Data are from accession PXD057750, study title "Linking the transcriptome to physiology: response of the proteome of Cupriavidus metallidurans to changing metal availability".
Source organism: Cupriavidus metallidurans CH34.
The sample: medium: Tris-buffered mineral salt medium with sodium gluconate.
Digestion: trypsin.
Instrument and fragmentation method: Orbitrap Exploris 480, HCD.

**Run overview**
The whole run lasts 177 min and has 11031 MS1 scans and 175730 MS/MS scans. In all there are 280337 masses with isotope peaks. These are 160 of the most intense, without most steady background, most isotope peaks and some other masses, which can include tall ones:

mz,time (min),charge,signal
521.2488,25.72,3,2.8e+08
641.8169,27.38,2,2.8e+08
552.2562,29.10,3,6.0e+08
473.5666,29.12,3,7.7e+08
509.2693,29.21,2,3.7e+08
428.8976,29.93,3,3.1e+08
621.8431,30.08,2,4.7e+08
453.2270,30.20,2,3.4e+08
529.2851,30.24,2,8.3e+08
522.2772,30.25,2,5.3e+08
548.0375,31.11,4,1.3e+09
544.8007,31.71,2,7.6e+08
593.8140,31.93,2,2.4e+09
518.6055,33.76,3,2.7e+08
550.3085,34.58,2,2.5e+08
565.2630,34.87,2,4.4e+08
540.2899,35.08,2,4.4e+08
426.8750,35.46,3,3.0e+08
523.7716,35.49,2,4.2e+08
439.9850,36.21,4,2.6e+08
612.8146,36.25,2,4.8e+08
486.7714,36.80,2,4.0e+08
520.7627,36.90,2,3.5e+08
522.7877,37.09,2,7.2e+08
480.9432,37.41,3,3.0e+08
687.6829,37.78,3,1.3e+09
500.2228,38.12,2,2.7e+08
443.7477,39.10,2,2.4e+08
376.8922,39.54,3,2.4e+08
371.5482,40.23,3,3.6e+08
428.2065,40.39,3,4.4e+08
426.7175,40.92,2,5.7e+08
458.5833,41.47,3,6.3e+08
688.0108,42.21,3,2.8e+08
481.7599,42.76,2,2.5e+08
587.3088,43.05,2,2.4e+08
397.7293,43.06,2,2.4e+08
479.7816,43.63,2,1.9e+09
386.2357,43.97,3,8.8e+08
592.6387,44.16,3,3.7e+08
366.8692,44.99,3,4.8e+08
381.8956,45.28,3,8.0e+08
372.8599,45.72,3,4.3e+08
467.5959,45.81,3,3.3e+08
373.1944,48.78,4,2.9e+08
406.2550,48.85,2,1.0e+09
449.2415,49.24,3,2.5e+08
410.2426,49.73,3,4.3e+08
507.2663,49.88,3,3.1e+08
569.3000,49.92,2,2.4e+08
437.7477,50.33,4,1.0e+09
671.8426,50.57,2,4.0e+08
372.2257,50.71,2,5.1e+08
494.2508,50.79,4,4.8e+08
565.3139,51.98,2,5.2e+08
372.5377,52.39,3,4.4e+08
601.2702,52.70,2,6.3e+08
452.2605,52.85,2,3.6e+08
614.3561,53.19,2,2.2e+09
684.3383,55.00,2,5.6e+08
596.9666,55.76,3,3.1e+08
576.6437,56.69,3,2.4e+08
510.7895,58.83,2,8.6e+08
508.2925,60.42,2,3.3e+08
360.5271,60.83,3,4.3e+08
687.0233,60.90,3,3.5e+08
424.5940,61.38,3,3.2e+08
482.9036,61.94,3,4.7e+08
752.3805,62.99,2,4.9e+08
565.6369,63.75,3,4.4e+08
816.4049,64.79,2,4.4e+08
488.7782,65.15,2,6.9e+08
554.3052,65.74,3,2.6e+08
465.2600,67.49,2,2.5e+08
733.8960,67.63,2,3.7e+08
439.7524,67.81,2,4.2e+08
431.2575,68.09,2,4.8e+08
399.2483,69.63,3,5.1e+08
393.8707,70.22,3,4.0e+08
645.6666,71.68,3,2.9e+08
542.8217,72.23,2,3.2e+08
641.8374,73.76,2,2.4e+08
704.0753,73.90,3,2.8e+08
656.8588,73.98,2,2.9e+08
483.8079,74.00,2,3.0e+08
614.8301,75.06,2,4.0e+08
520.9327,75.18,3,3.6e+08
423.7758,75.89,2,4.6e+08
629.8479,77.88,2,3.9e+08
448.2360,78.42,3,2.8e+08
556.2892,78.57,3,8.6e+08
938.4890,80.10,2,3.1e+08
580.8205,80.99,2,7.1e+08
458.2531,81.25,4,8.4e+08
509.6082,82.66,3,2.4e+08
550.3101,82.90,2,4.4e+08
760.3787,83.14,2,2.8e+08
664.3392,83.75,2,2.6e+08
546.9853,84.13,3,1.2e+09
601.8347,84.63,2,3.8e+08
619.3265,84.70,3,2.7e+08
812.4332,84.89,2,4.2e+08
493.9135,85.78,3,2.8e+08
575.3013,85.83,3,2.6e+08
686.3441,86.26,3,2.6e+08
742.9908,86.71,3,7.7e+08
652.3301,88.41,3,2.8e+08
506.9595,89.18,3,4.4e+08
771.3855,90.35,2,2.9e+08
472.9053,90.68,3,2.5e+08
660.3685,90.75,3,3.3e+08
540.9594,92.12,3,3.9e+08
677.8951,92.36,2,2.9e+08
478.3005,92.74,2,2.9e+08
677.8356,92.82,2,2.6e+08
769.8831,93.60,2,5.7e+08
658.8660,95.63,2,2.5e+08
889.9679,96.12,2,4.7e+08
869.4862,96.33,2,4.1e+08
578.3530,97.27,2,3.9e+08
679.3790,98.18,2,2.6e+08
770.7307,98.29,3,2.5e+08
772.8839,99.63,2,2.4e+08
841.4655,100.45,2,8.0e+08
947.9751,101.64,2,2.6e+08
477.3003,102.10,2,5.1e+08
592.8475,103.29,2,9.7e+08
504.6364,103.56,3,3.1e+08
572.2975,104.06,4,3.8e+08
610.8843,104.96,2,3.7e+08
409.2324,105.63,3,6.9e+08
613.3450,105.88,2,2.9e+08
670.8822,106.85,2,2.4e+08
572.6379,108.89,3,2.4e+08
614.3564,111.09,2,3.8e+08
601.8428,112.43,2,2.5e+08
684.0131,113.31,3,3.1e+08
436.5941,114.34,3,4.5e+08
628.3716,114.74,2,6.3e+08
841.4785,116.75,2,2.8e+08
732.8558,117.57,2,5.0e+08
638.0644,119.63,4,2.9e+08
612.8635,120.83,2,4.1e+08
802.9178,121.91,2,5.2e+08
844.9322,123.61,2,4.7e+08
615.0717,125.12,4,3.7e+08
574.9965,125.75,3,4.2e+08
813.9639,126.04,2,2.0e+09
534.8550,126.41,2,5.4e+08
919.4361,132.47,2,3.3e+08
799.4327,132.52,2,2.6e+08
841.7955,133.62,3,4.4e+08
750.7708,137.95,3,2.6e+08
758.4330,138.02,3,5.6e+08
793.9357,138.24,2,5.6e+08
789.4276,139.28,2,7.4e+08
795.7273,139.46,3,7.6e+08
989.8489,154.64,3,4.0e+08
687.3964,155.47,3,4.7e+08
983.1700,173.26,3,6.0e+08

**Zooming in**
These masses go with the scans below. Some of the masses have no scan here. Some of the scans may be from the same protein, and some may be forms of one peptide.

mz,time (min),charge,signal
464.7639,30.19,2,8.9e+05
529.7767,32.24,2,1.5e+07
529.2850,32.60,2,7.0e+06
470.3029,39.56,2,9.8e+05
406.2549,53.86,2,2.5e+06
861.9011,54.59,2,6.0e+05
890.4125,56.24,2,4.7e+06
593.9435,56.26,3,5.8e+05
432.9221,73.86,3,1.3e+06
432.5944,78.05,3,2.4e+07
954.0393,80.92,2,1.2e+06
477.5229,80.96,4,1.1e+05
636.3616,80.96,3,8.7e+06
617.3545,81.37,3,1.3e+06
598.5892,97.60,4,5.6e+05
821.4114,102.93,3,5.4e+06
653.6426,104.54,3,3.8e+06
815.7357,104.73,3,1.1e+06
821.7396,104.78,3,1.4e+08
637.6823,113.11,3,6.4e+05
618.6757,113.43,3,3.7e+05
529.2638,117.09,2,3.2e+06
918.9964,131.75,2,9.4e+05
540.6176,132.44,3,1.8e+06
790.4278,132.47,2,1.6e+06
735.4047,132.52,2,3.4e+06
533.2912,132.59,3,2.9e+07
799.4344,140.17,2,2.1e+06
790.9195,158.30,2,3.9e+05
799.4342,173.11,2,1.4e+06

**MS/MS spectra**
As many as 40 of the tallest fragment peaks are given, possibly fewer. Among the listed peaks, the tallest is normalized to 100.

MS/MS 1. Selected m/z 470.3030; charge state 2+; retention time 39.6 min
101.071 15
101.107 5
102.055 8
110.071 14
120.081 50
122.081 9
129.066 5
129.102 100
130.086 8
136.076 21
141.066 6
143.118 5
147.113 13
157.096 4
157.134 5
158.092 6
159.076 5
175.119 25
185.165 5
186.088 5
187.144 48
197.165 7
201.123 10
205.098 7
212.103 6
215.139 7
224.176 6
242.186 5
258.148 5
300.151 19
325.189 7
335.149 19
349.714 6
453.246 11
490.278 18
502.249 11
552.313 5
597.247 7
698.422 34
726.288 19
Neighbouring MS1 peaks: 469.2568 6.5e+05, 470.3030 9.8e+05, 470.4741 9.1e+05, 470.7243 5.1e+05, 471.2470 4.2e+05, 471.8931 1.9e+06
Best hit: unassigned

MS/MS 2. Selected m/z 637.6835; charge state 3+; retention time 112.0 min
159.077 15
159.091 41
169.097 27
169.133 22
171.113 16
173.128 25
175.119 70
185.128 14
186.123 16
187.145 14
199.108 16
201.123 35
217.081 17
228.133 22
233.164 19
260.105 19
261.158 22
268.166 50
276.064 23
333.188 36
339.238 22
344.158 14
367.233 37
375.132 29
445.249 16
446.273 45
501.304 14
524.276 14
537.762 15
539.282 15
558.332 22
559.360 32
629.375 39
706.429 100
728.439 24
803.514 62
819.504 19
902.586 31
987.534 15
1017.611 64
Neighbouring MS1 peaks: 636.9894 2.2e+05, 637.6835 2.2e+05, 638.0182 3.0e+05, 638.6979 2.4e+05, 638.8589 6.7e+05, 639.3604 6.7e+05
Best hit: QK(cam)QVSFTDTIFIIGTR
Est. probability: 30%
Competing matches: (cam)-QKQVSFTDTIFIIGTR (10%); another sequence or form (60%)
The fragments leave the site open.
Protein: Glutamate and aspartate transporter subunit periplasmic-binding component of ABC superfamily (gltI, Q1LRE1), if the peptide is right
Fragment annotation for the first candidate: 175.119: y1, 333.188: y3, 446.273: y4, 524.276: b4-17, 537.762: b9-18^2+, 559.360: y5, 706.429: y6, 819.504: y7

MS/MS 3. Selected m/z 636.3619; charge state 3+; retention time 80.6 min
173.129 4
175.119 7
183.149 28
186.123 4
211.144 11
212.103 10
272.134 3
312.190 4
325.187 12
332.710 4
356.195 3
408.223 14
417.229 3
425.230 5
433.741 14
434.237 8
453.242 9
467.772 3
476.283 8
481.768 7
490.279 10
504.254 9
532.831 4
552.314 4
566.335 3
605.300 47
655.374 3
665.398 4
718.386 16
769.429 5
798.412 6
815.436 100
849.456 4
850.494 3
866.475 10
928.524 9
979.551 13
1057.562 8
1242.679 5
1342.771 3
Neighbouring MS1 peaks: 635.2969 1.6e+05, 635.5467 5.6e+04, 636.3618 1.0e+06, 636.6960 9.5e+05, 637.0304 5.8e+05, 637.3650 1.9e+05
Best hit: LPNLQVK(cam)EIPITSQNR
Est. probability: 90%
Protein: Glutamate and aspartate transporter subunit periplasmic-binding component of ABC superfamily (gltI, Q1LRE1)
Fragment annotation: 175.119: y1, 183.149: a2, 211.144: b2, 212.103: int(PN), 272.134: y2-17, 312.190: int(PIT), 325.187: b3, 356.195: int(NLQ), 408.223: y7^2+, 453.242: int(PNLQ), 481.768: b8-17^2+, 490.279: b8^2+, 504.254: y4, 552.314: int(PNLQV), 566.335: b5, 605.300: y5, 665.398: b6, 718.386: y6, 798.412: y7-17, 815.436: y7, 928.524: y8, 979.551: b8, 1057.562: y9, 1242.679: y10

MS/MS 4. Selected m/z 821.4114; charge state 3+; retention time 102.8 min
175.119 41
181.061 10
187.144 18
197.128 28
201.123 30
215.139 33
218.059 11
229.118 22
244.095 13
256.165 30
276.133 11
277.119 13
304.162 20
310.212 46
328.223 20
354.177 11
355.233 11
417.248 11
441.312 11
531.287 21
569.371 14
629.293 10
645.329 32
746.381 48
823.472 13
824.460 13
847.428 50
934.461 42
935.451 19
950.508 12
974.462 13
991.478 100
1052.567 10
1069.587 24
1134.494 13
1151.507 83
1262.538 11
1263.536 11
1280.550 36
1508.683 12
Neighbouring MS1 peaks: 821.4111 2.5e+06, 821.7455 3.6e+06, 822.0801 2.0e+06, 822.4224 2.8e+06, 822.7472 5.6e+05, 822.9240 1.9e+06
Best hit: ITLLQNGTIDIEC(cam)GSTTNNLER
Est. probability: 99%
Protein: Glutamate and aspartate transporter subunit periplasmic-binding component of ABC superfamily (gltI, Q1LRE1)
Fragment annotation: 175.119: y1, 187.144: a2, 197.128: b2-18, 201.123: int(ID-28), 215.139: b2, 218.059: int(C(cam)G), 229.118: int(ID), 304.162: y2, 310.212: b3-18, 328.223: b3, 355.233: int(LLQ), 417.248: y3, 441.312: b4, 531.287: y4, 569.371: b5, 645.329: y5, 746.381: y6, 823.472: b8-18, 824.460: b8-17, 847.428: y7, 934.461: y8, 974.462: y9-17, 991.478: y9, 1052.567: b10-17, 1069.587: b10, 1134.494: y10-17, 1151.507: y10, 1262.538: y11-18, 1263.536: y11-17, 1280.550: y11, 1508.683: y13

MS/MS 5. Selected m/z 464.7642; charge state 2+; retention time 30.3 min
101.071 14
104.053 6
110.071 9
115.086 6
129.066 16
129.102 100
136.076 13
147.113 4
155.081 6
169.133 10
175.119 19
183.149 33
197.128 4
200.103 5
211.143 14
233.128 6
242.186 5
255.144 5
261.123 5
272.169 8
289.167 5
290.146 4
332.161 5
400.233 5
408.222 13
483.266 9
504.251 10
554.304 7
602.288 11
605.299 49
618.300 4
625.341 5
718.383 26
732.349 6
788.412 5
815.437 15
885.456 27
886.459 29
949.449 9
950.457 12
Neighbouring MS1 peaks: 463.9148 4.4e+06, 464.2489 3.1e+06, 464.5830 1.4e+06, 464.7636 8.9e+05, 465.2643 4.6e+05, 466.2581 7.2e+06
Against scan 3, the neutral mass is about 978.55 Da lighter. Recurring here: that scan's b2, y1, y4, y5, y6, y7 and y7^2+.
Best hit: IPITSQNR
Est. probability: 99%
Protein: Glutamate and aspartate transporter subunit periplasmic-binding component of ABC superfamily (gltI, Q1LRE1)
Fragment annotation: 101.071: imm(Q), 175.119: y1, 183.149: a2, 211.143: b2, 408.222: y7^2+, 504.251: y4, 605.299: y5, 718.383: y6, 815.437: y7

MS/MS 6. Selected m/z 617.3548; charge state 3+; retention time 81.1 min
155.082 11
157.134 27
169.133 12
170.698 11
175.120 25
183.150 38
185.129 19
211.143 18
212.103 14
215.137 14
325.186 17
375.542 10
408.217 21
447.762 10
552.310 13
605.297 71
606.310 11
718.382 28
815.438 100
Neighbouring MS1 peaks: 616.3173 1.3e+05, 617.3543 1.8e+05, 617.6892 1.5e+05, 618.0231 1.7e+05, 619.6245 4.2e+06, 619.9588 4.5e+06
Relative to scan 3, this peptide measures about 57.02 Da lighter. Shared peaks include scan 3's b2, b3, y1, y5, y6, y7 and y7^2+.
Best hit: LPNLQVKEIPITSQNR
Est. probability: 90%
Protein: Glutamate and aspartate transporter subunit periplasmic-binding component of ABC superfamily (gltI, Q1LRE1)
Fragment annotation: 175.120: y1, 183.150: a2, 211.143: b2, 212.103: int(PN), 215.137: int(IT), 325.186: b3, 408.217: y7^2+, 552.310: int(PNLQV), 605.297: y5, 718.382: y6, 815.438: y7

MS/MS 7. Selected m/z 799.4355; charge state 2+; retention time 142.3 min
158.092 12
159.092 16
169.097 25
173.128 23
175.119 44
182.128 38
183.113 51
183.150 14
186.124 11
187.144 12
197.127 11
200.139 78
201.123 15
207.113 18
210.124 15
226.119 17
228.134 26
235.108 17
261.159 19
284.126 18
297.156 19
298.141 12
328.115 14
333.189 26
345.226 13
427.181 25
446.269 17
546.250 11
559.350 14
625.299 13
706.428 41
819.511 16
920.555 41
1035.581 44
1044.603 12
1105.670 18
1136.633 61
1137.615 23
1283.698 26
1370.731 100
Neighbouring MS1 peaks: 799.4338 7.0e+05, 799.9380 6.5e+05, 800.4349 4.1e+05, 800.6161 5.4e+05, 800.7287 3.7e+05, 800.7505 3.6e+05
Best hit: QVSFTDTIFIIGTR
Est. probability: 99%
Protein: Glutamate and aspartate transporter subunit periplasmic-binding component of ABC superfamily (gltI, Q1LRE1)
Fragment annotation: 158.092: y1-17, 175.119: y1, 200.139: a2, 207.113: int(SF-28), 210.124: b2-18, 228.134: b2, 235.108: int(SF), 261.159: int(IF), 297.156: b3-18, 298.141: b3-17, 333.189: y3, 446.269: y4, 546.250: b5-17, 559.350: y5, 706.428: y6, 819.511: y7, 920.555: y8, 1035.581: y9, 1136.633: y10, 1283.698: y11, 1370.731: y12

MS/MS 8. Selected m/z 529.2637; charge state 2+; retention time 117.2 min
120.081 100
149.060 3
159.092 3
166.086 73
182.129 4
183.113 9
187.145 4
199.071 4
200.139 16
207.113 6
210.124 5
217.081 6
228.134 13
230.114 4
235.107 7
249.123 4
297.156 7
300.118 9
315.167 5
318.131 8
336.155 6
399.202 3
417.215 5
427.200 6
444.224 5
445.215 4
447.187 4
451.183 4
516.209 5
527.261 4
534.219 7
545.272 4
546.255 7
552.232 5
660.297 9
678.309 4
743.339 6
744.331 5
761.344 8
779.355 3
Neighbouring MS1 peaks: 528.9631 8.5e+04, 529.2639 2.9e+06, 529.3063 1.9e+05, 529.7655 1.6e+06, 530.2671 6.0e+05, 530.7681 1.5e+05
Best hit: QVSFTDTIF
Est. probability: 99%
Protein: Glutamate and aspartate transporter subunit periplasmic-binding component of ABC superfamily (gltI, Q1LRE1)
Fragment annotation: 120.081: imm(F), 166.086: y1, 199.071: int(TD-18), 200.139: a2, 207.113: int(SF-28), 210.124: b2-18, 217.081: int(TD), 228.134: b2, 235.107: int(SF), 249.123: int(FT), 297.156: b3-18, 300.118: int(TDT-18), 315.167: b3, 318.131: int(TDT), 336.155: int(SFT), 444.224: b4-18, 451.183: int(SFTD), 545.272: b5-18, 546.255: b5-17, 660.297: b6-18, 678.309: b6, 761.344: b7-18, 779.355: b7

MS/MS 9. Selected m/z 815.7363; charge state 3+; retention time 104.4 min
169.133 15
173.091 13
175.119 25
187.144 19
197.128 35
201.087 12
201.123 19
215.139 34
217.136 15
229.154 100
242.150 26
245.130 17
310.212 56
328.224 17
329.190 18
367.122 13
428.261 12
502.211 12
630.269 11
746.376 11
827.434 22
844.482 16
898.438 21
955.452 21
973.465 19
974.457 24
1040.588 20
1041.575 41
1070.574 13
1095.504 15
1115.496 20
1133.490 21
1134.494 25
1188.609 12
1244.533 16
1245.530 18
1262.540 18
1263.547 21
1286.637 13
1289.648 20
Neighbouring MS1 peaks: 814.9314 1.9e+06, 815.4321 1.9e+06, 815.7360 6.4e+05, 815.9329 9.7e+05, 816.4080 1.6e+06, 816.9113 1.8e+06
Best hit: no confident match

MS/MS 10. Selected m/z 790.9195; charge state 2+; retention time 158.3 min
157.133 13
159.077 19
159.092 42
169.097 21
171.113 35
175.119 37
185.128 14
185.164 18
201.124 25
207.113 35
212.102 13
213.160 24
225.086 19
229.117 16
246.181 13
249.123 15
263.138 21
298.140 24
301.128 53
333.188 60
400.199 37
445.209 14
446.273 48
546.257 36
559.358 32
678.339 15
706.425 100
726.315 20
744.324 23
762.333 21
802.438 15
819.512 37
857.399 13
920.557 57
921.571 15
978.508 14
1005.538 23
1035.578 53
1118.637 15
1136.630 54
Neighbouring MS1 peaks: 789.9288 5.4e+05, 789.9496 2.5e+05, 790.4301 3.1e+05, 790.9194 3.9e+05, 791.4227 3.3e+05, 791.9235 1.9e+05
Against scan 7, the neutral mass is about 17.03 Da lighter. Recurring here: that scan's y3, y4, y5, y6, y7, y8, y9 and y10.
Best hit: (pyro)-QVSFTDTIFIIGTR
Est. probability: 99%
Protein: Glutamate and aspartate transporter subunit periplasmic-binding component of ABC superfamily (gltI, Q1LRE1)
Fragment annotation: 159.077: int(GT), 171.113: int(IG), 175.119: y1, 249.123: int(FT), 298.140: b3, 333.188: y3, 445.209: b4, 446.273: y4, 546.257: b5, 559.358: y5, 706.425: y6, 744.324: b7-18, 762.333: b7, 819.512: y7, 857.399: b8-18, 920.557: y8, 1035.578: y9, 1136.630: y10

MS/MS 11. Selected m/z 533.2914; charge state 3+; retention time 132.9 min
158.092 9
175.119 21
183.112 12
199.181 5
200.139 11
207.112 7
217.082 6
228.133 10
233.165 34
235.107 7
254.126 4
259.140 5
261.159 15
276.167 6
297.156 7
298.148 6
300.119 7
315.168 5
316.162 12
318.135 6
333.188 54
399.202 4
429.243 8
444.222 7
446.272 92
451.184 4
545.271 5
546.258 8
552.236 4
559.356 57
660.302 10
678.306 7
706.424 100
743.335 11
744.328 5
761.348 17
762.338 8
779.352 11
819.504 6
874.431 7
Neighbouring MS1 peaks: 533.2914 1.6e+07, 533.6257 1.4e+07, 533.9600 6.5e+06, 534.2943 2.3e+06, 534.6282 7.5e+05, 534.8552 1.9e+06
The same neutral mass as scan 7, in a different charge state, but 9 min earlier. Shared peaks include scan 7's b2, y1, y3, y4, y5, y6 and y7.
Best hit: QVSFTDTIFIIGTR
Est. probability: 99%
Protein: Glutamate and aspartate transporter subunit periplasmic-binding component of ABC superfamily (gltI, Q1LRE1)
Fragment annotation: 158.092: y1-17, 175.119: y1, 200.139: a2, 207.112: int(SF-28), 217.082: int(TD), 228.133: b2, 233.165: int(IF-28), 235.107: int(SF), 259.140: y2-17, 261.159: int(IF), 276.167: y2, 297.156: b3-18, 315.168: b3, 316.162: y3-17, 333.188: y3, 429.243: y4-17, 444.222: b4-18, 446.272: y4, 451.184: int(SFTD), 545.271: b5-18, 546.258: b5-17, 559.356: y5, 660.302: b6-18, 678.306: b6, 706.424: y6, 761.348: b7-18, 779.352: b7, 819.504: y7, 874.431: b8-18

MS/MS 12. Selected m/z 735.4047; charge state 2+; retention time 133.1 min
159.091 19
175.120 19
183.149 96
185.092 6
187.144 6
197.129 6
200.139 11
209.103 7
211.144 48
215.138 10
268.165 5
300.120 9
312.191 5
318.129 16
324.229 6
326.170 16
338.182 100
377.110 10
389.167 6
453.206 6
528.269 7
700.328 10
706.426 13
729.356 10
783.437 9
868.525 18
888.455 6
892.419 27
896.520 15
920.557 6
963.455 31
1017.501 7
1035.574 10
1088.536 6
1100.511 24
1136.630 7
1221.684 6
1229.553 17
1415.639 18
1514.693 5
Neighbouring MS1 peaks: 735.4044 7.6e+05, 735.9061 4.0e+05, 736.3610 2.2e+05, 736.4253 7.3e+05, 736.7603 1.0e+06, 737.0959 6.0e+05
Relative to scan 7, this peptide measures about 128.06 Da lighter. Shared peaks include scan 7's y1, y6, y8, y9 and y10.
Best hit: VSFTDTIFIIGTR
Est. probability: 90%
Protein: Glutamate and aspartate transporter subunit periplasmic-binding component of ABC superfamily (gltI, Q1LRE1)
Fragment annotation: 175.120: y1, 706.426: y6, 920.557: y8, 1035.574: y9, 1136.630: y10

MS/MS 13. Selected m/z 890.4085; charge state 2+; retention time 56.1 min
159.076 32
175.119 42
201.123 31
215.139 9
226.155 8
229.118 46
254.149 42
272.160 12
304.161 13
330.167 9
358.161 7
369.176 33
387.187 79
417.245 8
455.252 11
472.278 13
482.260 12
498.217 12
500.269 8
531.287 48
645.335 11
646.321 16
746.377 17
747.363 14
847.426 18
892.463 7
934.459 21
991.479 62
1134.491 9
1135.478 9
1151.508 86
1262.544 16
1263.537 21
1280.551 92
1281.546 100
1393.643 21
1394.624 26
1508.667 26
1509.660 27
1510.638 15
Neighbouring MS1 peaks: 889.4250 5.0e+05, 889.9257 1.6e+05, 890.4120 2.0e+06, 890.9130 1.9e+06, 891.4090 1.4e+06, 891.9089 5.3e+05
Compared with scan 4, this peptide measures about 682.41 Da lighter. Recurring here: scan 4's y5, y6, y7, y8, y9, y10, y11 and y13. Shifted by that mass: scan 4's b10 to 387.187 (b4 here).
Best hit: GTIDIEC(cam)GSTTNNLER
Est. probability: 99%
Protein: Glutamate and aspartate transporter subunit periplasmic-binding component of ABC superfamily (gltI, Q1LRE1)
Fragment annotation: 159.076: b2, 175.119: y1, 201.123: int(ID-28), 215.139: int(TI), 229.118: int(ID), 254.149: b3-18, 272.160: b3, 304.161: y2, 330.167: int(TID), 358.161: int(DIE), 369.176: b4-18, 387.187: b4, 417.245: y3, 472.278: a5, 482.260: b5-18, 500.269: b5, 531.287: y4, 645.335: y5, 746.377: y6, 847.426: y7, 934.459: y8, 991.479: y9, 1134.491: y10-17, 1151.508: y10, 1262.544: y11-18, 1263.537: y11-18 isotope, 1280.551: y11, 1281.546: y11 isotope, 1393.643: y12, 1508.667: y13, 1509.660: y13 isotope

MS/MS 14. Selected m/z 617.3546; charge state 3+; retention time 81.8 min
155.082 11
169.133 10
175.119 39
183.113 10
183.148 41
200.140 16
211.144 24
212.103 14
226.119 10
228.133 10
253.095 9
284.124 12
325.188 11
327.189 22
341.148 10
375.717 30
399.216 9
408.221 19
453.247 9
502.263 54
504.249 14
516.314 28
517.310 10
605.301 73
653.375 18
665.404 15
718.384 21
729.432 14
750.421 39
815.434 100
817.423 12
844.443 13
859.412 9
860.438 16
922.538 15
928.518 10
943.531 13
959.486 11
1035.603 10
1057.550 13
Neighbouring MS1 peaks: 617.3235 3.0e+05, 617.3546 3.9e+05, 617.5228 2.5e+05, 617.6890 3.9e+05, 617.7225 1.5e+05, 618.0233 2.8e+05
The same precursor as scan 6. Shared peaks include that scan's b2, b3, y1, y5, y6, y7 and y7^2+.
Best hit: LPNLQVKEIPITSQNR
Est. probability: 99%
Protein: Glutamate and aspartate transporter subunit periplasmic-binding component of ABC superfamily (gltI, Q1LRE1)
Fragment annotation: 175.119: y1, 183.148: a2, 200.140: int(NL-28), 211.144: b2, 212.103: int(PN), 228.133: int(NL), 325.188: b3, 399.216: y7-18^2+, 408.221: y7^2+, 453.247: int(PNLQ), 504.249: y4, 605.301: y5, 665.404: b6, 718.384: y6, 815.434: y7, 922.538: b8, 928.518: y8, 1035.603: b9, 1057.550: y9

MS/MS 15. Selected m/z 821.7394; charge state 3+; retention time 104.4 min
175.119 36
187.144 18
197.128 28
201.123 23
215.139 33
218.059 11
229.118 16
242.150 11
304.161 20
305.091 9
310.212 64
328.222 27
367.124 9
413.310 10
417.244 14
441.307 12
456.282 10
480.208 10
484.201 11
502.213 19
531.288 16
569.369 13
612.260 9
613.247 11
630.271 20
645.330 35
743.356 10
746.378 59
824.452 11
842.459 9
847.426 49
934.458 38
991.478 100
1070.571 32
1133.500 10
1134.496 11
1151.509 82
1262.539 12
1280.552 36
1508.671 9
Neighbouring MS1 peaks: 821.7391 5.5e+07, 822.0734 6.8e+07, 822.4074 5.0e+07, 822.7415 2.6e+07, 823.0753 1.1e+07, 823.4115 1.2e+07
Compared with scan 4, this peptide measures about 0.98 Da heavier. The peaks in common include that scan's y5, y6, y7, y8, y9, y10, y11 and y13. Shifted by that mass: scan 4's b10 to 1070.571.
Best hit: ITLLQN(deam)GTIDIEC(cam)GSTTNNLER
Est. probability: 95%
Protein: Glutamate and aspartate transporter subunit periplasmic-binding component of ABC superfamily (gltI, Q1LRE1)
Fragment annotation: 175.119: y1, 187.144: a2, 197.128: b2-18, 201.123: int(ID-28), 215.139: b2, 218.059: int(C(cam)G), 229.118: int(ID), 242.150: int(LQ), 304.161: y2, 305.091: int(C(cam)GS), 310.212: b3-18, 328.222: b3, 413.310: a4, 417.244: y3, 441.307: b4, 456.282: int(TLLQ), 531.288: y4, 569.369: b5, 645.330: y5, 746.378: y6, 824.452: b8-18, 842.459: b8, 847.426: y7, 934.458: y8, 991.478: y9, 1070.571: b10, 1133.500: y10-18, 1134.496: y10-18 isotope, 1151.509: y10, 1262.539: y11-18, 1280.552: y11, 1508.671: y13

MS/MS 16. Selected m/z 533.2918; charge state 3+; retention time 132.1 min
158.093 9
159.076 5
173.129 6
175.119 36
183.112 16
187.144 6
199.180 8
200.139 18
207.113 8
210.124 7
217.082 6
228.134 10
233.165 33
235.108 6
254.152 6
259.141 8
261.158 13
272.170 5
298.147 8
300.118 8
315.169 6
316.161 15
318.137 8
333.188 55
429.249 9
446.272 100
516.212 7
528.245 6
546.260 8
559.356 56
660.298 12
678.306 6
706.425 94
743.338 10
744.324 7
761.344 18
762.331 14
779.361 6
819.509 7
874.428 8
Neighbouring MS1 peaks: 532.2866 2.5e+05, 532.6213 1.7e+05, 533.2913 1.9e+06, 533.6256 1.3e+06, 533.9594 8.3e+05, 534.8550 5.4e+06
The same precursor as scan 11. The peaks in common include that scan's b6, b7, y1, y3, y4, y5, y6 and y7.
Best hit: QVSFTDTIFIIGTR
Est. probability: 99%
Protein: Glutamate and aspartate transporter subunit periplasmic-binding component of ABC superfamily (gltI, Q1LRE1)
Fragment annotation: 158.093: y1-17, 159.076: int(GT), 175.119: y1, 200.139: a2, 207.113: int(SF-28), 210.124: b2-18, 217.082: int(TD), 228.134: b2, 233.165: int(IF-28), 235.108: int(SF), 259.141: y2-17, 261.158: int(IF), 315.169: b3, 316.161: y3-17, 333.188: y3, 429.249: y4-17, 446.272: y4, 546.260: b5-17, 559.356: y5, 660.298: b6-18, 678.306: b6, 706.425: y6, 761.344: b7-18, 762.331: b7-17, 779.361: b7, 819.509: y7, 874.428: b8-18

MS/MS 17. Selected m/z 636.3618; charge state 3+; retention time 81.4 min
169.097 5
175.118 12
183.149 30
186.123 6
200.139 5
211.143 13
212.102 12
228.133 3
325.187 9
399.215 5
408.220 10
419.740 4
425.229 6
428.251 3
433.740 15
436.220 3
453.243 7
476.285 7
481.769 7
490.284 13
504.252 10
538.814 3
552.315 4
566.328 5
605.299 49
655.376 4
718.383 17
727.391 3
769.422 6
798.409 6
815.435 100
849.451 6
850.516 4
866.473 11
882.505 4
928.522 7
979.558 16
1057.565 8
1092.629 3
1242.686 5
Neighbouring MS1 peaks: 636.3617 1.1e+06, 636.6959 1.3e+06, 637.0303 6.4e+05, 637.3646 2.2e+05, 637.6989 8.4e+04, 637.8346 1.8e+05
The same precursor as scan 3. Shared peaks include that scan's y4, y5, y6, y7, y7^2+, y8, y9 and y10.
Best hit: LPNLQVK(cam)EIPITSQNR
Est. probability: 85%
Competing matches: another sequence or form (15%)
Protein: Glutamate and aspartate transporter subunit periplasmic-binding component of ABC superfamily (gltI, Q1LRE1)
Fragment annotation: 175.118: y1, 183.149: a2, 200.139: int(NL-28), 211.143: b2, 212.102: int(PN), 228.133: int(NL), 325.187: b3, 399.215: y7-18^2+, 408.220: y7^2+, 428.251: int(K(cam)EI), 453.243: int(PNLQ), 481.769: b8-17^2+, 490.284: b8^2+, 504.252: y4, 552.315: int(PNLQV), 566.328: b5, 605.299: y5, 718.383: y6, 798.409: y7-17, 815.435: y7, 850.516: b7, 928.522: y8, 979.558: b8, 1057.565: y9, 1092.629: b9, 1242.686: y10

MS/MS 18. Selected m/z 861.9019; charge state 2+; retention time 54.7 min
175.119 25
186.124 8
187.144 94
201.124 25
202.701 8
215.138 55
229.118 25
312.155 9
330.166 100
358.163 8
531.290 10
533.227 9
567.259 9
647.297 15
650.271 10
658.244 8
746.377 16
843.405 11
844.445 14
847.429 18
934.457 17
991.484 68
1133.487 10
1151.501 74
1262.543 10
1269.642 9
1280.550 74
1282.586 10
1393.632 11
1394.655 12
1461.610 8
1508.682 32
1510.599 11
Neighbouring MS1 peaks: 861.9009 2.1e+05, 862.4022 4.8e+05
Relative to scan 13, this peptide measures about 57.01 Da lighter. The peaks in common include that scan's y4, y6, y7, y8, y9, y10, y11 and y12. Shifted by that mass: that scan's b4 to 330.166 (b3 here).
Best hit: TIDIEC(cam)GSTTNNLER
Est. probability: 99%
Protein: Glutamate and aspartate transporter subunit periplasmic-binding component of ABC superfamily (gltI, Q1LRE1)
Fragment annotation: 175.119: y1, 187.144: a2, 201.124: int(ID-28), 215.138: b2, 229.118: int(ID), 312.155: b3-18, 330.166: b3, 358.163: int(DIE), 531.290: y4, 567.259: y10-18^2+, 746.377: y6, 847.429: y7, 934.457: y8, 991.484: y9, 1133.487: y10-18, 1151.501: y10, 1262.543: y11-18, 1280.550: y11, 1393.632: y12

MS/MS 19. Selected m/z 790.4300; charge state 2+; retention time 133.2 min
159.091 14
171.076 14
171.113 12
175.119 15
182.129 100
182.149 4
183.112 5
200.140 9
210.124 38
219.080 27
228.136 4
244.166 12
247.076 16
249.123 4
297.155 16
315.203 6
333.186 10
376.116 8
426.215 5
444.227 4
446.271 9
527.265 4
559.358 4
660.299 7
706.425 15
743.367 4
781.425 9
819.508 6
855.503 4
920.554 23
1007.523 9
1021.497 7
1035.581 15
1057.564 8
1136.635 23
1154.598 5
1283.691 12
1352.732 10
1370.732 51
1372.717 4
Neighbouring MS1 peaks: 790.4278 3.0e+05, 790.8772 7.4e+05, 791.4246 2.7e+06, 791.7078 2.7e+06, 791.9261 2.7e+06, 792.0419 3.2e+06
Against scan 11, this peptide measures about 18.01 Da lighter. Recurring here: that scan's b2, y1, y3, y4, y5, y6 and y7. Moved by the same mass: that scan's b3 to 297.155, b6 to 660.299.
Best hit: QVS(-h2o)FTDTIFIIGTR
Est. probability: 75%
Competing matches: another sequence or form (25%)
Protein: Glutamate and aspartate transporter subunit periplasmic-binding component of ABC superfamily (gltI, Q1LRE1), if the peptide is right
Fragment annotation: 171.113: int(IG), 175.119: y1, 200.140: a2, 210.124: b2-18, 228.136: b2, 249.123: int(FT), 297.155: b3, 333.186: y3, 426.215: b4-18, 444.227: b4, 446.271: y4, 527.265: b5-18, 559.358: y5, 660.299: b6, 706.425: y6, 781.425: prec-18^2+, 819.508: y7, 920.554: y8, 1021.497: b9, 1035.581: y9, 1136.635: y10, 1283.691: y11, 1352.732: y12

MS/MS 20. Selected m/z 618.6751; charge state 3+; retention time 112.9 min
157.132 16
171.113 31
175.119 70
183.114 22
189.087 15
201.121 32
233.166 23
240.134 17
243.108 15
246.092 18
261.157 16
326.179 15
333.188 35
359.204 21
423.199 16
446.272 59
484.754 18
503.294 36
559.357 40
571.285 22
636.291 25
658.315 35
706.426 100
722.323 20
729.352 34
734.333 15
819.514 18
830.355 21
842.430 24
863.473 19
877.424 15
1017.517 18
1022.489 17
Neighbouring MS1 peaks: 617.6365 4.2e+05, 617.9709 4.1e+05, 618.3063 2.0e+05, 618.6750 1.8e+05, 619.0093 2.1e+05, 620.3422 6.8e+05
Compared with scan 7, the neutral mass is about 256.15 Da heavier. The peaks in common include that scan's y1, y3, y4, y5, y6 and y7.
Best hit: QKQVSFTDTIFIIGTR
Est. probability: 90%
Protein: Glutamate and aspartate transporter subunit periplasmic-binding component of ABC superfamily (gltI, Q1LRE1)
Fragment annotation: 171.113: int(IG), 175.119: y1, 240.134: b2-17, 333.188: y3, 446.272: y4, 559.357: y5, 706.426: y6, 819.514: y7, 863.473: y15^2+

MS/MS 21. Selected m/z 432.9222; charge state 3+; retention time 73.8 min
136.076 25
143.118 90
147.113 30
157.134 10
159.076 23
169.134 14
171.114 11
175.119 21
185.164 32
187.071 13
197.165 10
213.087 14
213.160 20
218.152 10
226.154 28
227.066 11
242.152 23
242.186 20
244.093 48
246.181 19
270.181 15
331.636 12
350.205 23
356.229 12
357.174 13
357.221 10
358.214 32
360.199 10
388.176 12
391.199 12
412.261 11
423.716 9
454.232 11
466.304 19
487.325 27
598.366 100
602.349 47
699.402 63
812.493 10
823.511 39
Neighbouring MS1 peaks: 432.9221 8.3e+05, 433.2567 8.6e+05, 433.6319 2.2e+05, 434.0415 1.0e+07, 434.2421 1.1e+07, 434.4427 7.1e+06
Best hit: DQLKLPN(deam)LQVK
Est. probability: 99%
Protein: Glutamate and aspartate transporter subunit periplasmic-binding component of ABC superfamily (gltI, Q1LRE1)
Fragment annotation: 147.113: y1, 213.087: int(PN(deam)), 227.066: b2-17, 242.152: int(QL), 242.186: int(LK), 244.093: b2, 246.181: y2, 350.205: y6^2+, 356.229: y3-18, 357.174: b3, 454.232: int(PN(deam)LQ), 487.325: y4, 602.349: y5, 699.402: y6, 812.493: y7

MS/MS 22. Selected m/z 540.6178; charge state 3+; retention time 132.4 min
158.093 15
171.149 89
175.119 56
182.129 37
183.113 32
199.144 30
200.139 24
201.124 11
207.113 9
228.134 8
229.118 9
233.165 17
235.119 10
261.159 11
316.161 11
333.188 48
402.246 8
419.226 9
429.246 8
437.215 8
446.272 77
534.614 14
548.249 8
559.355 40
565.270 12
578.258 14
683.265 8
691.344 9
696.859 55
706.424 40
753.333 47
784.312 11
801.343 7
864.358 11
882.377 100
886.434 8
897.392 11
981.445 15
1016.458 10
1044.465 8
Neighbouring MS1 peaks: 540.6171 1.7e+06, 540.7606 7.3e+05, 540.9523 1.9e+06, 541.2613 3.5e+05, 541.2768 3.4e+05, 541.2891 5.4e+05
Compared with scan 7, the neutral mass is about 21.98 Da heavier. The peaks in common include that scan's b2, y1, y3, y4, y5 and y6.
Best hit: QVSFTDTIFIIGTR + a sodium ion in place of a proton (+21.982 Da) (site open)
Est. probability: 90%
Protein: Glutamate and aspartate transporter subunit periplasmic-binding component of ABC superfamily (gltI, Q1LRE1)
Fragment annotation: 158.093: y1-17, 175.119: y1, 200.139: a2, 228.134: b2, 233.165: int(IF-28), 261.159: int(IF), 316.161: y3-17, 333.188: y3, 429.246: y4-17, 446.272: y4, 534.614: prec-18^3+, 559.355: y5, 683.265: b6-17, 696.859: y12^2+, 706.424: y6, 784.312: b7-17, 801.343: b7, 897.392: b8-17, 1044.465: b9-17

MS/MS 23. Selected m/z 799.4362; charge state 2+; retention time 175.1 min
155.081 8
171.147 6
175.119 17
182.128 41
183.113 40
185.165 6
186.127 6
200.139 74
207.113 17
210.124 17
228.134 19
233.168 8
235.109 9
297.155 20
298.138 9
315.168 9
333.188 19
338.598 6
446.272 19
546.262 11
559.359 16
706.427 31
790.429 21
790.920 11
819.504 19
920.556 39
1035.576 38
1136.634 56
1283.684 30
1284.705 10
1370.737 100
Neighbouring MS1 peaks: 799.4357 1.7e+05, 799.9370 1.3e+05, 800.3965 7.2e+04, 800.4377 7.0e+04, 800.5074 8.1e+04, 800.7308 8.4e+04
The same precursor as scan 7, but 33 min later. The peaks in common include scan 7's y5, y6, y7, y8, y9, y10, y11 and y12.
Best hit: QVSFTDTIFIIGTR
Est. probability: 99%
Protein: Glutamate and aspartate transporter subunit periplasmic-binding component of ABC superfamily (gltI, Q1LRE1)
Fragment annotation: 175.119: y1, 200.139: a2, 207.113: int(SF-28), 210.124: b2-18, 228.134: b2, 235.109: int(SF), 297.155: b3-18, 298.138: b3-17, 315.168: b3, 333.188: y3, 446.272: y4, 546.262: b5-17, 559.359: y5, 706.427: y6, 790.429: prec-18^2+, 790.920: prec-17^2+, 819.504: y7, 920.556: y8, 1035.576: y9, 1136.634: y10, 1283.684: y11, 1370.737: y12

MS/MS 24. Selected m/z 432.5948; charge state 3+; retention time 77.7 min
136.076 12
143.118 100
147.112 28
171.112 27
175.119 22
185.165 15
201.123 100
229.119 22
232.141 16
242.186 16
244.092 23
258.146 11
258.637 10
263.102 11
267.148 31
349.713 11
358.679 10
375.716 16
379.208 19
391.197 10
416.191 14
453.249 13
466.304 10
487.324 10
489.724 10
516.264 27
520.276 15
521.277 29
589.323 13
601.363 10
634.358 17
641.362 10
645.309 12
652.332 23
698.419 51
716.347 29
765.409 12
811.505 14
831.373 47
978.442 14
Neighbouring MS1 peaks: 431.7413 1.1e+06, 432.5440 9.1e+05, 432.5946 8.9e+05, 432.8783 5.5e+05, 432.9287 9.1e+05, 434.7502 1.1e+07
Relative to scan 21, this peptide measures about 0.98 Da lighter. Shared peaks include that scan's b2, y1 and y4. Moved by the same mass, divided by the ion's charge: that scan's y5 to 601.363, y6 to 698.419, y6^2+ to 349.713, y7 to 811.505.
Best hit: DQLKLPNLQVK
Est. probability: 99%
Protein: Glutamate and aspartate transporter subunit periplasmic-binding component of ABC superfamily (gltI, Q1LRE1)
Fragment annotation: 147.112: y1, 244.092: b2, 349.713: y6^2+, 487.324: y4, 601.363: y5, 698.419: y6, 811.505: y7
Apparently also in the isolation window: AVFFDAEHFGR, 3+, precursor 432.54. Ions: 171.112: b2, 175.119: y1, 232.141: y2, 379.208: y3, 516.264: y4, 645.309: y5, 716.347: y6, 831.373: y7, 978.442: y8

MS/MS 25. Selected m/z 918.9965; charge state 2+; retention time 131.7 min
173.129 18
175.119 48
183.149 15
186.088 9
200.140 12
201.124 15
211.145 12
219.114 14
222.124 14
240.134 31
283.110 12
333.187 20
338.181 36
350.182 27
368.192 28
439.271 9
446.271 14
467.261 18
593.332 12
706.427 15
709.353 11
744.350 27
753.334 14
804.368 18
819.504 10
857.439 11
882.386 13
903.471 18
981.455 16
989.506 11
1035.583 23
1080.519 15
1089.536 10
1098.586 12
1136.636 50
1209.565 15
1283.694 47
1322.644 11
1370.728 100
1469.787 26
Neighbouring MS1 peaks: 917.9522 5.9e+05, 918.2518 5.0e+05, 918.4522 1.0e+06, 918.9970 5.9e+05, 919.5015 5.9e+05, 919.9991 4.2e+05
Against scan 20, the neutral mass is about 17.03 Da lighter. Shared peaks include scan 20's y1, y3, y4, y6 and y7.
Best hit: (pyro)-QKQVSFTDTIFIIGTR
Est. probability: 99%
Protein: Glutamate and aspartate transporter subunit periplasmic-binding component of ABC superfamily (gltI, Q1LRE1)
Fragment annotation: 175.119: y1, 222.124: b2-18, 240.134: b2, 333.187: y3, 350.182: b3-18, 368.192: b3, 446.271: y4, 467.261: b4, 706.427: y6, 819.504: y7, 1035.583: y9, 1136.636: y10, 1283.694: y11, 1370.728: y12, 1469.787: y13

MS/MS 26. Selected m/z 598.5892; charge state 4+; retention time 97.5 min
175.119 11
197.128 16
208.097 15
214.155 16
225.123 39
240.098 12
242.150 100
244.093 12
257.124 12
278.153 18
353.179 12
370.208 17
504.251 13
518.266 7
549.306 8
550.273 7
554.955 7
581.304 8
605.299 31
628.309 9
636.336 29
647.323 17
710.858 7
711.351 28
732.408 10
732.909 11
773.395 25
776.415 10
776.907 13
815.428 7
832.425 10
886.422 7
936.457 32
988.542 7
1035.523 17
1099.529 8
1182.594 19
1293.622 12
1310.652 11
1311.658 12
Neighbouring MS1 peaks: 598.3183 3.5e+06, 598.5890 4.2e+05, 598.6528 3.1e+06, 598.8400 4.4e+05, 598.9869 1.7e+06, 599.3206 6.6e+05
Best hit: DQLK(cam)LPNLQVKEIPITSQNR
Est. probability: 20%
Competing matches: DQLKLPNLQVK(cam)EIPITSQNR (15%); another sequence or form (65%)
The fragments leave the site open.
Protein: Glutamate and aspartate transporter subunit periplasmic-binding component of ABC superfamily (gltI, Q1LRE1), if the peptide is right
Fragment annotation for the first candidate: 175.119: y1, 244.093: b2, 504.251: y4, 605.299: y5, 732.408: b12^2+, 732.909: b12^2+ isotope, 815.428: y7

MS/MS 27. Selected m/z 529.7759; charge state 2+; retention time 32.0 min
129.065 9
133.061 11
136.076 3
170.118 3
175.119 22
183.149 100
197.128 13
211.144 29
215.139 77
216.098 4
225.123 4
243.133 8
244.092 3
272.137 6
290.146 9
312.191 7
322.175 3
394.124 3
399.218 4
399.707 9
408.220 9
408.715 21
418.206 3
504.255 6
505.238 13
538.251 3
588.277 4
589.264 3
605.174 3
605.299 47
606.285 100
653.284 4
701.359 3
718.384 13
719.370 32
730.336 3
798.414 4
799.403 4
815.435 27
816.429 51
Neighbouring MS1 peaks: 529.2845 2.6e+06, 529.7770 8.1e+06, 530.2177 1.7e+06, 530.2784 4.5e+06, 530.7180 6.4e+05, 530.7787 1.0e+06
Best hit: EIPITSQN(deam)R
Est. probability: 95%
Protein: Glutamate and aspartate transporter subunit periplasmic-binding component of ABC superfamily (gltI, Q1LRE1)
Fragment annotation: 175.119: y1, 183.149: int(IP-28), 211.144: int(IP), 215.139: a2, 216.098: int(SQ), 225.123: b2-18, 243.133: b2, 244.092: int(QN(deam)), 272.137: y2-18, 290.146: y2, 312.191: a3, 322.175: b3-18, 399.707: y7-18^2+, 408.715: y7^2+, 418.206: y3, 505.238: y4, 588.277: y5-18, 589.264: y5-17, 606.285: y5, 701.359: y6-18, 719.370: y6, 798.414: y7-18, 799.403: y7-17, 816.429: y7

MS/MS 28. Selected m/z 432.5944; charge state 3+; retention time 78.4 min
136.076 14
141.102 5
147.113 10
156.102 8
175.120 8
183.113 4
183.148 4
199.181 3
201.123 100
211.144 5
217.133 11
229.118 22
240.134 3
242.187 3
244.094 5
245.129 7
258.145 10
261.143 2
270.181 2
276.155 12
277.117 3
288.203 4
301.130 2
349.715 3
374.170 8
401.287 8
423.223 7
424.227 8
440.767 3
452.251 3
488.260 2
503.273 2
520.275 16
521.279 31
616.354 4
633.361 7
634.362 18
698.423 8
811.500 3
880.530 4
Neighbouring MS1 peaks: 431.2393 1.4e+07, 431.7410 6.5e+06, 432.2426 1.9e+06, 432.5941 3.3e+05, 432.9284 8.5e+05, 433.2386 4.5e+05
Same precursor as scan 24. Shared peaks include scan 24's b2, y1, y6, y6^2+ and y7.
Best hit: DQLKLPNLQVK
Est. probability: 90%
Protein: Glutamate and aspartate transporter subunit periplasmic-binding component of ABC superfamily (gltI, Q1LRE1)
Fragment annotation: 147.113: y1, 244.094: b2, 349.715: y6^2+, 698.423: y6, 811.500: y7

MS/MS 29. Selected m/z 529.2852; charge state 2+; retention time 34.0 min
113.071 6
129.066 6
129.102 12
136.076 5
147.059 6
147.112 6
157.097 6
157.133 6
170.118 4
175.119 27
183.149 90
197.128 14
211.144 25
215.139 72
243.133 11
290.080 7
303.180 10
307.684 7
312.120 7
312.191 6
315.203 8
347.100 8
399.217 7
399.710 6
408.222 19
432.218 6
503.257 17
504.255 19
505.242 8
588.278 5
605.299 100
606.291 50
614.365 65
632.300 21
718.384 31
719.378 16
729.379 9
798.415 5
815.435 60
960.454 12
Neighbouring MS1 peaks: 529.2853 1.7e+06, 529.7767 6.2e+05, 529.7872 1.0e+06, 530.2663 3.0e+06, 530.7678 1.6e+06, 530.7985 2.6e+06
Against scan 27, the neutral mass is about 0.98 Da lighter. The peaks in common include that scan's b2 and y1. Moved by the same mass, divided by the ion's charge: scan 27's y4 to 504.255, y5 to 605.299, y6 to 718.384, y7 to 815.435, y7^2+ to 408.222.
Best hit: EIPITSQNR
Est. probability: 99%
Protein: Glutamate and aspartate transporter subunit periplasmic-binding component of ABC superfamily (gltI, Q1LRE1)
Fragment annotation: 175.119: y1, 183.149: int(IP-28), 211.144: int(IP), 215.139: a2, 243.133: b2, 312.191: a3, 399.217: y7-18^2+, 399.710: y7-17^2+, 408.222: y7^2+, 504.255: y4, 588.278: y5-17, 605.299: y5, 718.384: y6, 798.415: y7-17, 815.435: y7

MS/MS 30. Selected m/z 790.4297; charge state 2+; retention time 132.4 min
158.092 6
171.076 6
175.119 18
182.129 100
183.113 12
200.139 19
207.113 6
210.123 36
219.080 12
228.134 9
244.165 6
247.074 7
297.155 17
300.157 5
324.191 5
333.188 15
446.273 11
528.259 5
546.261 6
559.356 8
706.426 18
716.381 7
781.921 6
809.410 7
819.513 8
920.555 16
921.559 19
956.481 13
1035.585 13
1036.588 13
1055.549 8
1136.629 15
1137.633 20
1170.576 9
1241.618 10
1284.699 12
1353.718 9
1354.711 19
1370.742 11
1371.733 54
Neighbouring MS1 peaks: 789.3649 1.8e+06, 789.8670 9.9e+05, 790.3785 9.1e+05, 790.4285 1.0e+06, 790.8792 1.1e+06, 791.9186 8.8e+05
Relative to scan 11, the neutral mass is about 18.01 Da lighter. Recurring here: scan 11's b2, y1, y3, y4, y5, y6 and y7. Shifted by that mass: that scan's b3 to 297.155.
Best hit: QVS(-h2o)FTDTIFIIGTR
Est. probability: 80%
Competing matches: another sequence or form (20%)
Protein: Glutamate and aspartate transporter subunit periplasmic-binding component of ABC superfamily (gltI, Q1LRE1), if the peptide is right
Fragment annotation: 158.092: y1-17, 175.119: y1, 200.139: a2, 210.123: b2-18, 228.134: b2, 297.155: b3, 333.188: y3, 446.273: y4, 559.356: y5, 706.426: y6, 781.921: prec-17^2+, 819.513: y7, 920.555: y8, 1035.585: y9, 1036.588: y9 isotope, 1136.629: y10, 1137.633: y10 isotope

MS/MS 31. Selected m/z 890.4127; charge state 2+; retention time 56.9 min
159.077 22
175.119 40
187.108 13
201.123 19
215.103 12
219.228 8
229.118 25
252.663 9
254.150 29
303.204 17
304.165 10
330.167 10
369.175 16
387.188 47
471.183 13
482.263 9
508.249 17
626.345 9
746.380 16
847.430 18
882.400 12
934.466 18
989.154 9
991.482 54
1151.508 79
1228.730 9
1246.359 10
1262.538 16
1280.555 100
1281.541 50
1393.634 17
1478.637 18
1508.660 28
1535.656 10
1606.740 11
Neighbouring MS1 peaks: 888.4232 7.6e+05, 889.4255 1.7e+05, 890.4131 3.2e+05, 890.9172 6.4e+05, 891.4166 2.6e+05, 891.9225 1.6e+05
Same precursor as scan 13. Recurring here: that scan's y6, y7, y8, y9, y10, y11, y12 and y13.
Best hit: GTIDIEC(cam)GSTTNNLER
Est. probability: 99%
Protein: Glutamate and aspartate transporter subunit periplasmic-binding component of ABC superfamily (gltI, Q1LRE1)
Fragment annotation: 159.077: b2, 175.119: y1, 201.123: int(ID-28), 229.118: int(ID), 254.150: b3-18, 304.165: y2, 330.167: int(TID), 369.175: b4-18, 387.188: b4, 482.263: b5-18, 746.380: y6, 847.430: y7, 934.466: y8, 991.482: y9, 1151.508: y10, 1262.538: y11-18, 1280.555: y11, 1393.634: y12, 1508.660: y13

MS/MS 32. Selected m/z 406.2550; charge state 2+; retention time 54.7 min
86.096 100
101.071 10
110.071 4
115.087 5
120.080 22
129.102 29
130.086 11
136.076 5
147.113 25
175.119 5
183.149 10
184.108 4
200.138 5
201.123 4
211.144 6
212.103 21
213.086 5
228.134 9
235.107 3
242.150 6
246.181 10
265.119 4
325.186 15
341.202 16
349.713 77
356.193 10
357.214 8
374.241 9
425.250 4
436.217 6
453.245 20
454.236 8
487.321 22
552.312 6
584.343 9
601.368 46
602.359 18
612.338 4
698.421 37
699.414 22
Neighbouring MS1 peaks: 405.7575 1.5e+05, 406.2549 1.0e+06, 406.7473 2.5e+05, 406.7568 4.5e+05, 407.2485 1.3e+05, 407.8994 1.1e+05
Relative to scan 28, this peptide measures about 484.27 Da lighter. Shared peaks include that scan's y1, y6 and y6^2+.
Best hit: LPNLQVK
Est. probability: 99%
Protein: Glutamate and aspartate transporter subunit periplasmic-binding component of ABC superfamily (gltI, Q1LRE1)
Fragment annotation: 86.096: imm(L/I), 101.071: imm(Q), 129.102: y1-18, 130.086: y1-17, 147.113: y1, 183.149: a2, 184.108: int(PN-28), 200.138: int(NL-28), 211.144: b2, 212.103: int(PN), 228.134: int(NL), 242.150: int(LQ), 246.181: y2, 325.186: b3, 341.202: y6-17^2+, 349.713: y6^2+, 356.193: int(NLQ), 357.214: y3-17, 374.241: y3, 453.245: int(PNLQ), 487.321: y4, 552.312: int(PNLQV), 584.343: y5-17, 601.368: y5, 698.421: y6

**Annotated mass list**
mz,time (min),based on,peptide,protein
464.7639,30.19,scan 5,IPITSQNR,gltI
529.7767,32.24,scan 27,EIPITSQN(deam)R,gltI
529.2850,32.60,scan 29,EIPITSQNR,gltI
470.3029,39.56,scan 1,unknown,-
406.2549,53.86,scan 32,LPNLQVK,gltI
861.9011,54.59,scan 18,TIDIEC(cam)GSTTNNLER,gltI
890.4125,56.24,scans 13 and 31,GTIDIEC(cam)GSTTNNLER,gltI
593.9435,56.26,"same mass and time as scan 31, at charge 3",GTIDIEC(cam)GSTTNNLER,gltI
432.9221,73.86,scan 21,DQLKLPN(deam)LQVK,gltI
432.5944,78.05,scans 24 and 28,DQLKLPNLQVK,gltI
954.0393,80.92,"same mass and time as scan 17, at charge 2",LPNLQVK(cam)EIPITSQNR,gltI
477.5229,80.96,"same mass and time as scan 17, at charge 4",LPNLQVK(cam)EIPITSQNR,gltI
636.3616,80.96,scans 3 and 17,LPNLQVK(cam)EIPITSQNR,gltI
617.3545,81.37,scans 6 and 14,LPNLQVKEIPITSQNR,gltI
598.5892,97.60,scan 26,DQLK(cam)LPNLQVKEIPITSQNR (only a guess),"gltI, if the peptide is right"
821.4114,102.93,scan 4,ITLLQNGTIDIEC(cam)GSTTNNLER,gltI
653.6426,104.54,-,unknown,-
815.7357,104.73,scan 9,unknown,-
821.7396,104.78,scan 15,ITLLQN(deam)GTIDIEC(cam)GSTTNNLER,gltI
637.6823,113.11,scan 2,QK(cam)QVSFTDTIFIIGTR (only a guess),"gltI, if the peptide is right"
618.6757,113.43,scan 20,QKQVSFTDTIFIIGTR,gltI
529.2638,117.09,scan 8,QVSFTDTIF,gltI
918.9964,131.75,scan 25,(pyro)-QKQVSFTDTIFIIGTR,gltI
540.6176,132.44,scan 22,QVSFTDTIFIIGTR + a sodium ion in place of a proton (+21.982 Da) (site open),gltI
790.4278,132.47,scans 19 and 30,QVS(-h2o)FTDTIFIIGTR (uncertain),"gltI, if the peptide is right"
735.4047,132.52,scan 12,VSFTDTIFIIGTR,gltI
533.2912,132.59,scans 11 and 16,QVSFTDTIFIIGTR,gltI
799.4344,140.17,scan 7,QVSFTDTIFIIGTR,gltI
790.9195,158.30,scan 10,(pyro)-QVSFTDTIFIIGTR,gltI
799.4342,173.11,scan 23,QVSFTDTIFIIGTR,gltI

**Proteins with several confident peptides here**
- Scans 3, 4, 5, 6, 7, 8, 10, 11, 12, 13, 14, 15, 16, 17, 18, 20, 21, 22, 23, 24, 25, 27, 28, 29, 31 and 32: 12 peptides of Glutamate and aspartate transporter subunit periplasmic-binding component of ABC superfamily (gltI, Q1LRE1). These scans cover residues 76-133 of its 299 residues. Scans 2, 19, 26 and 30 may belong here too.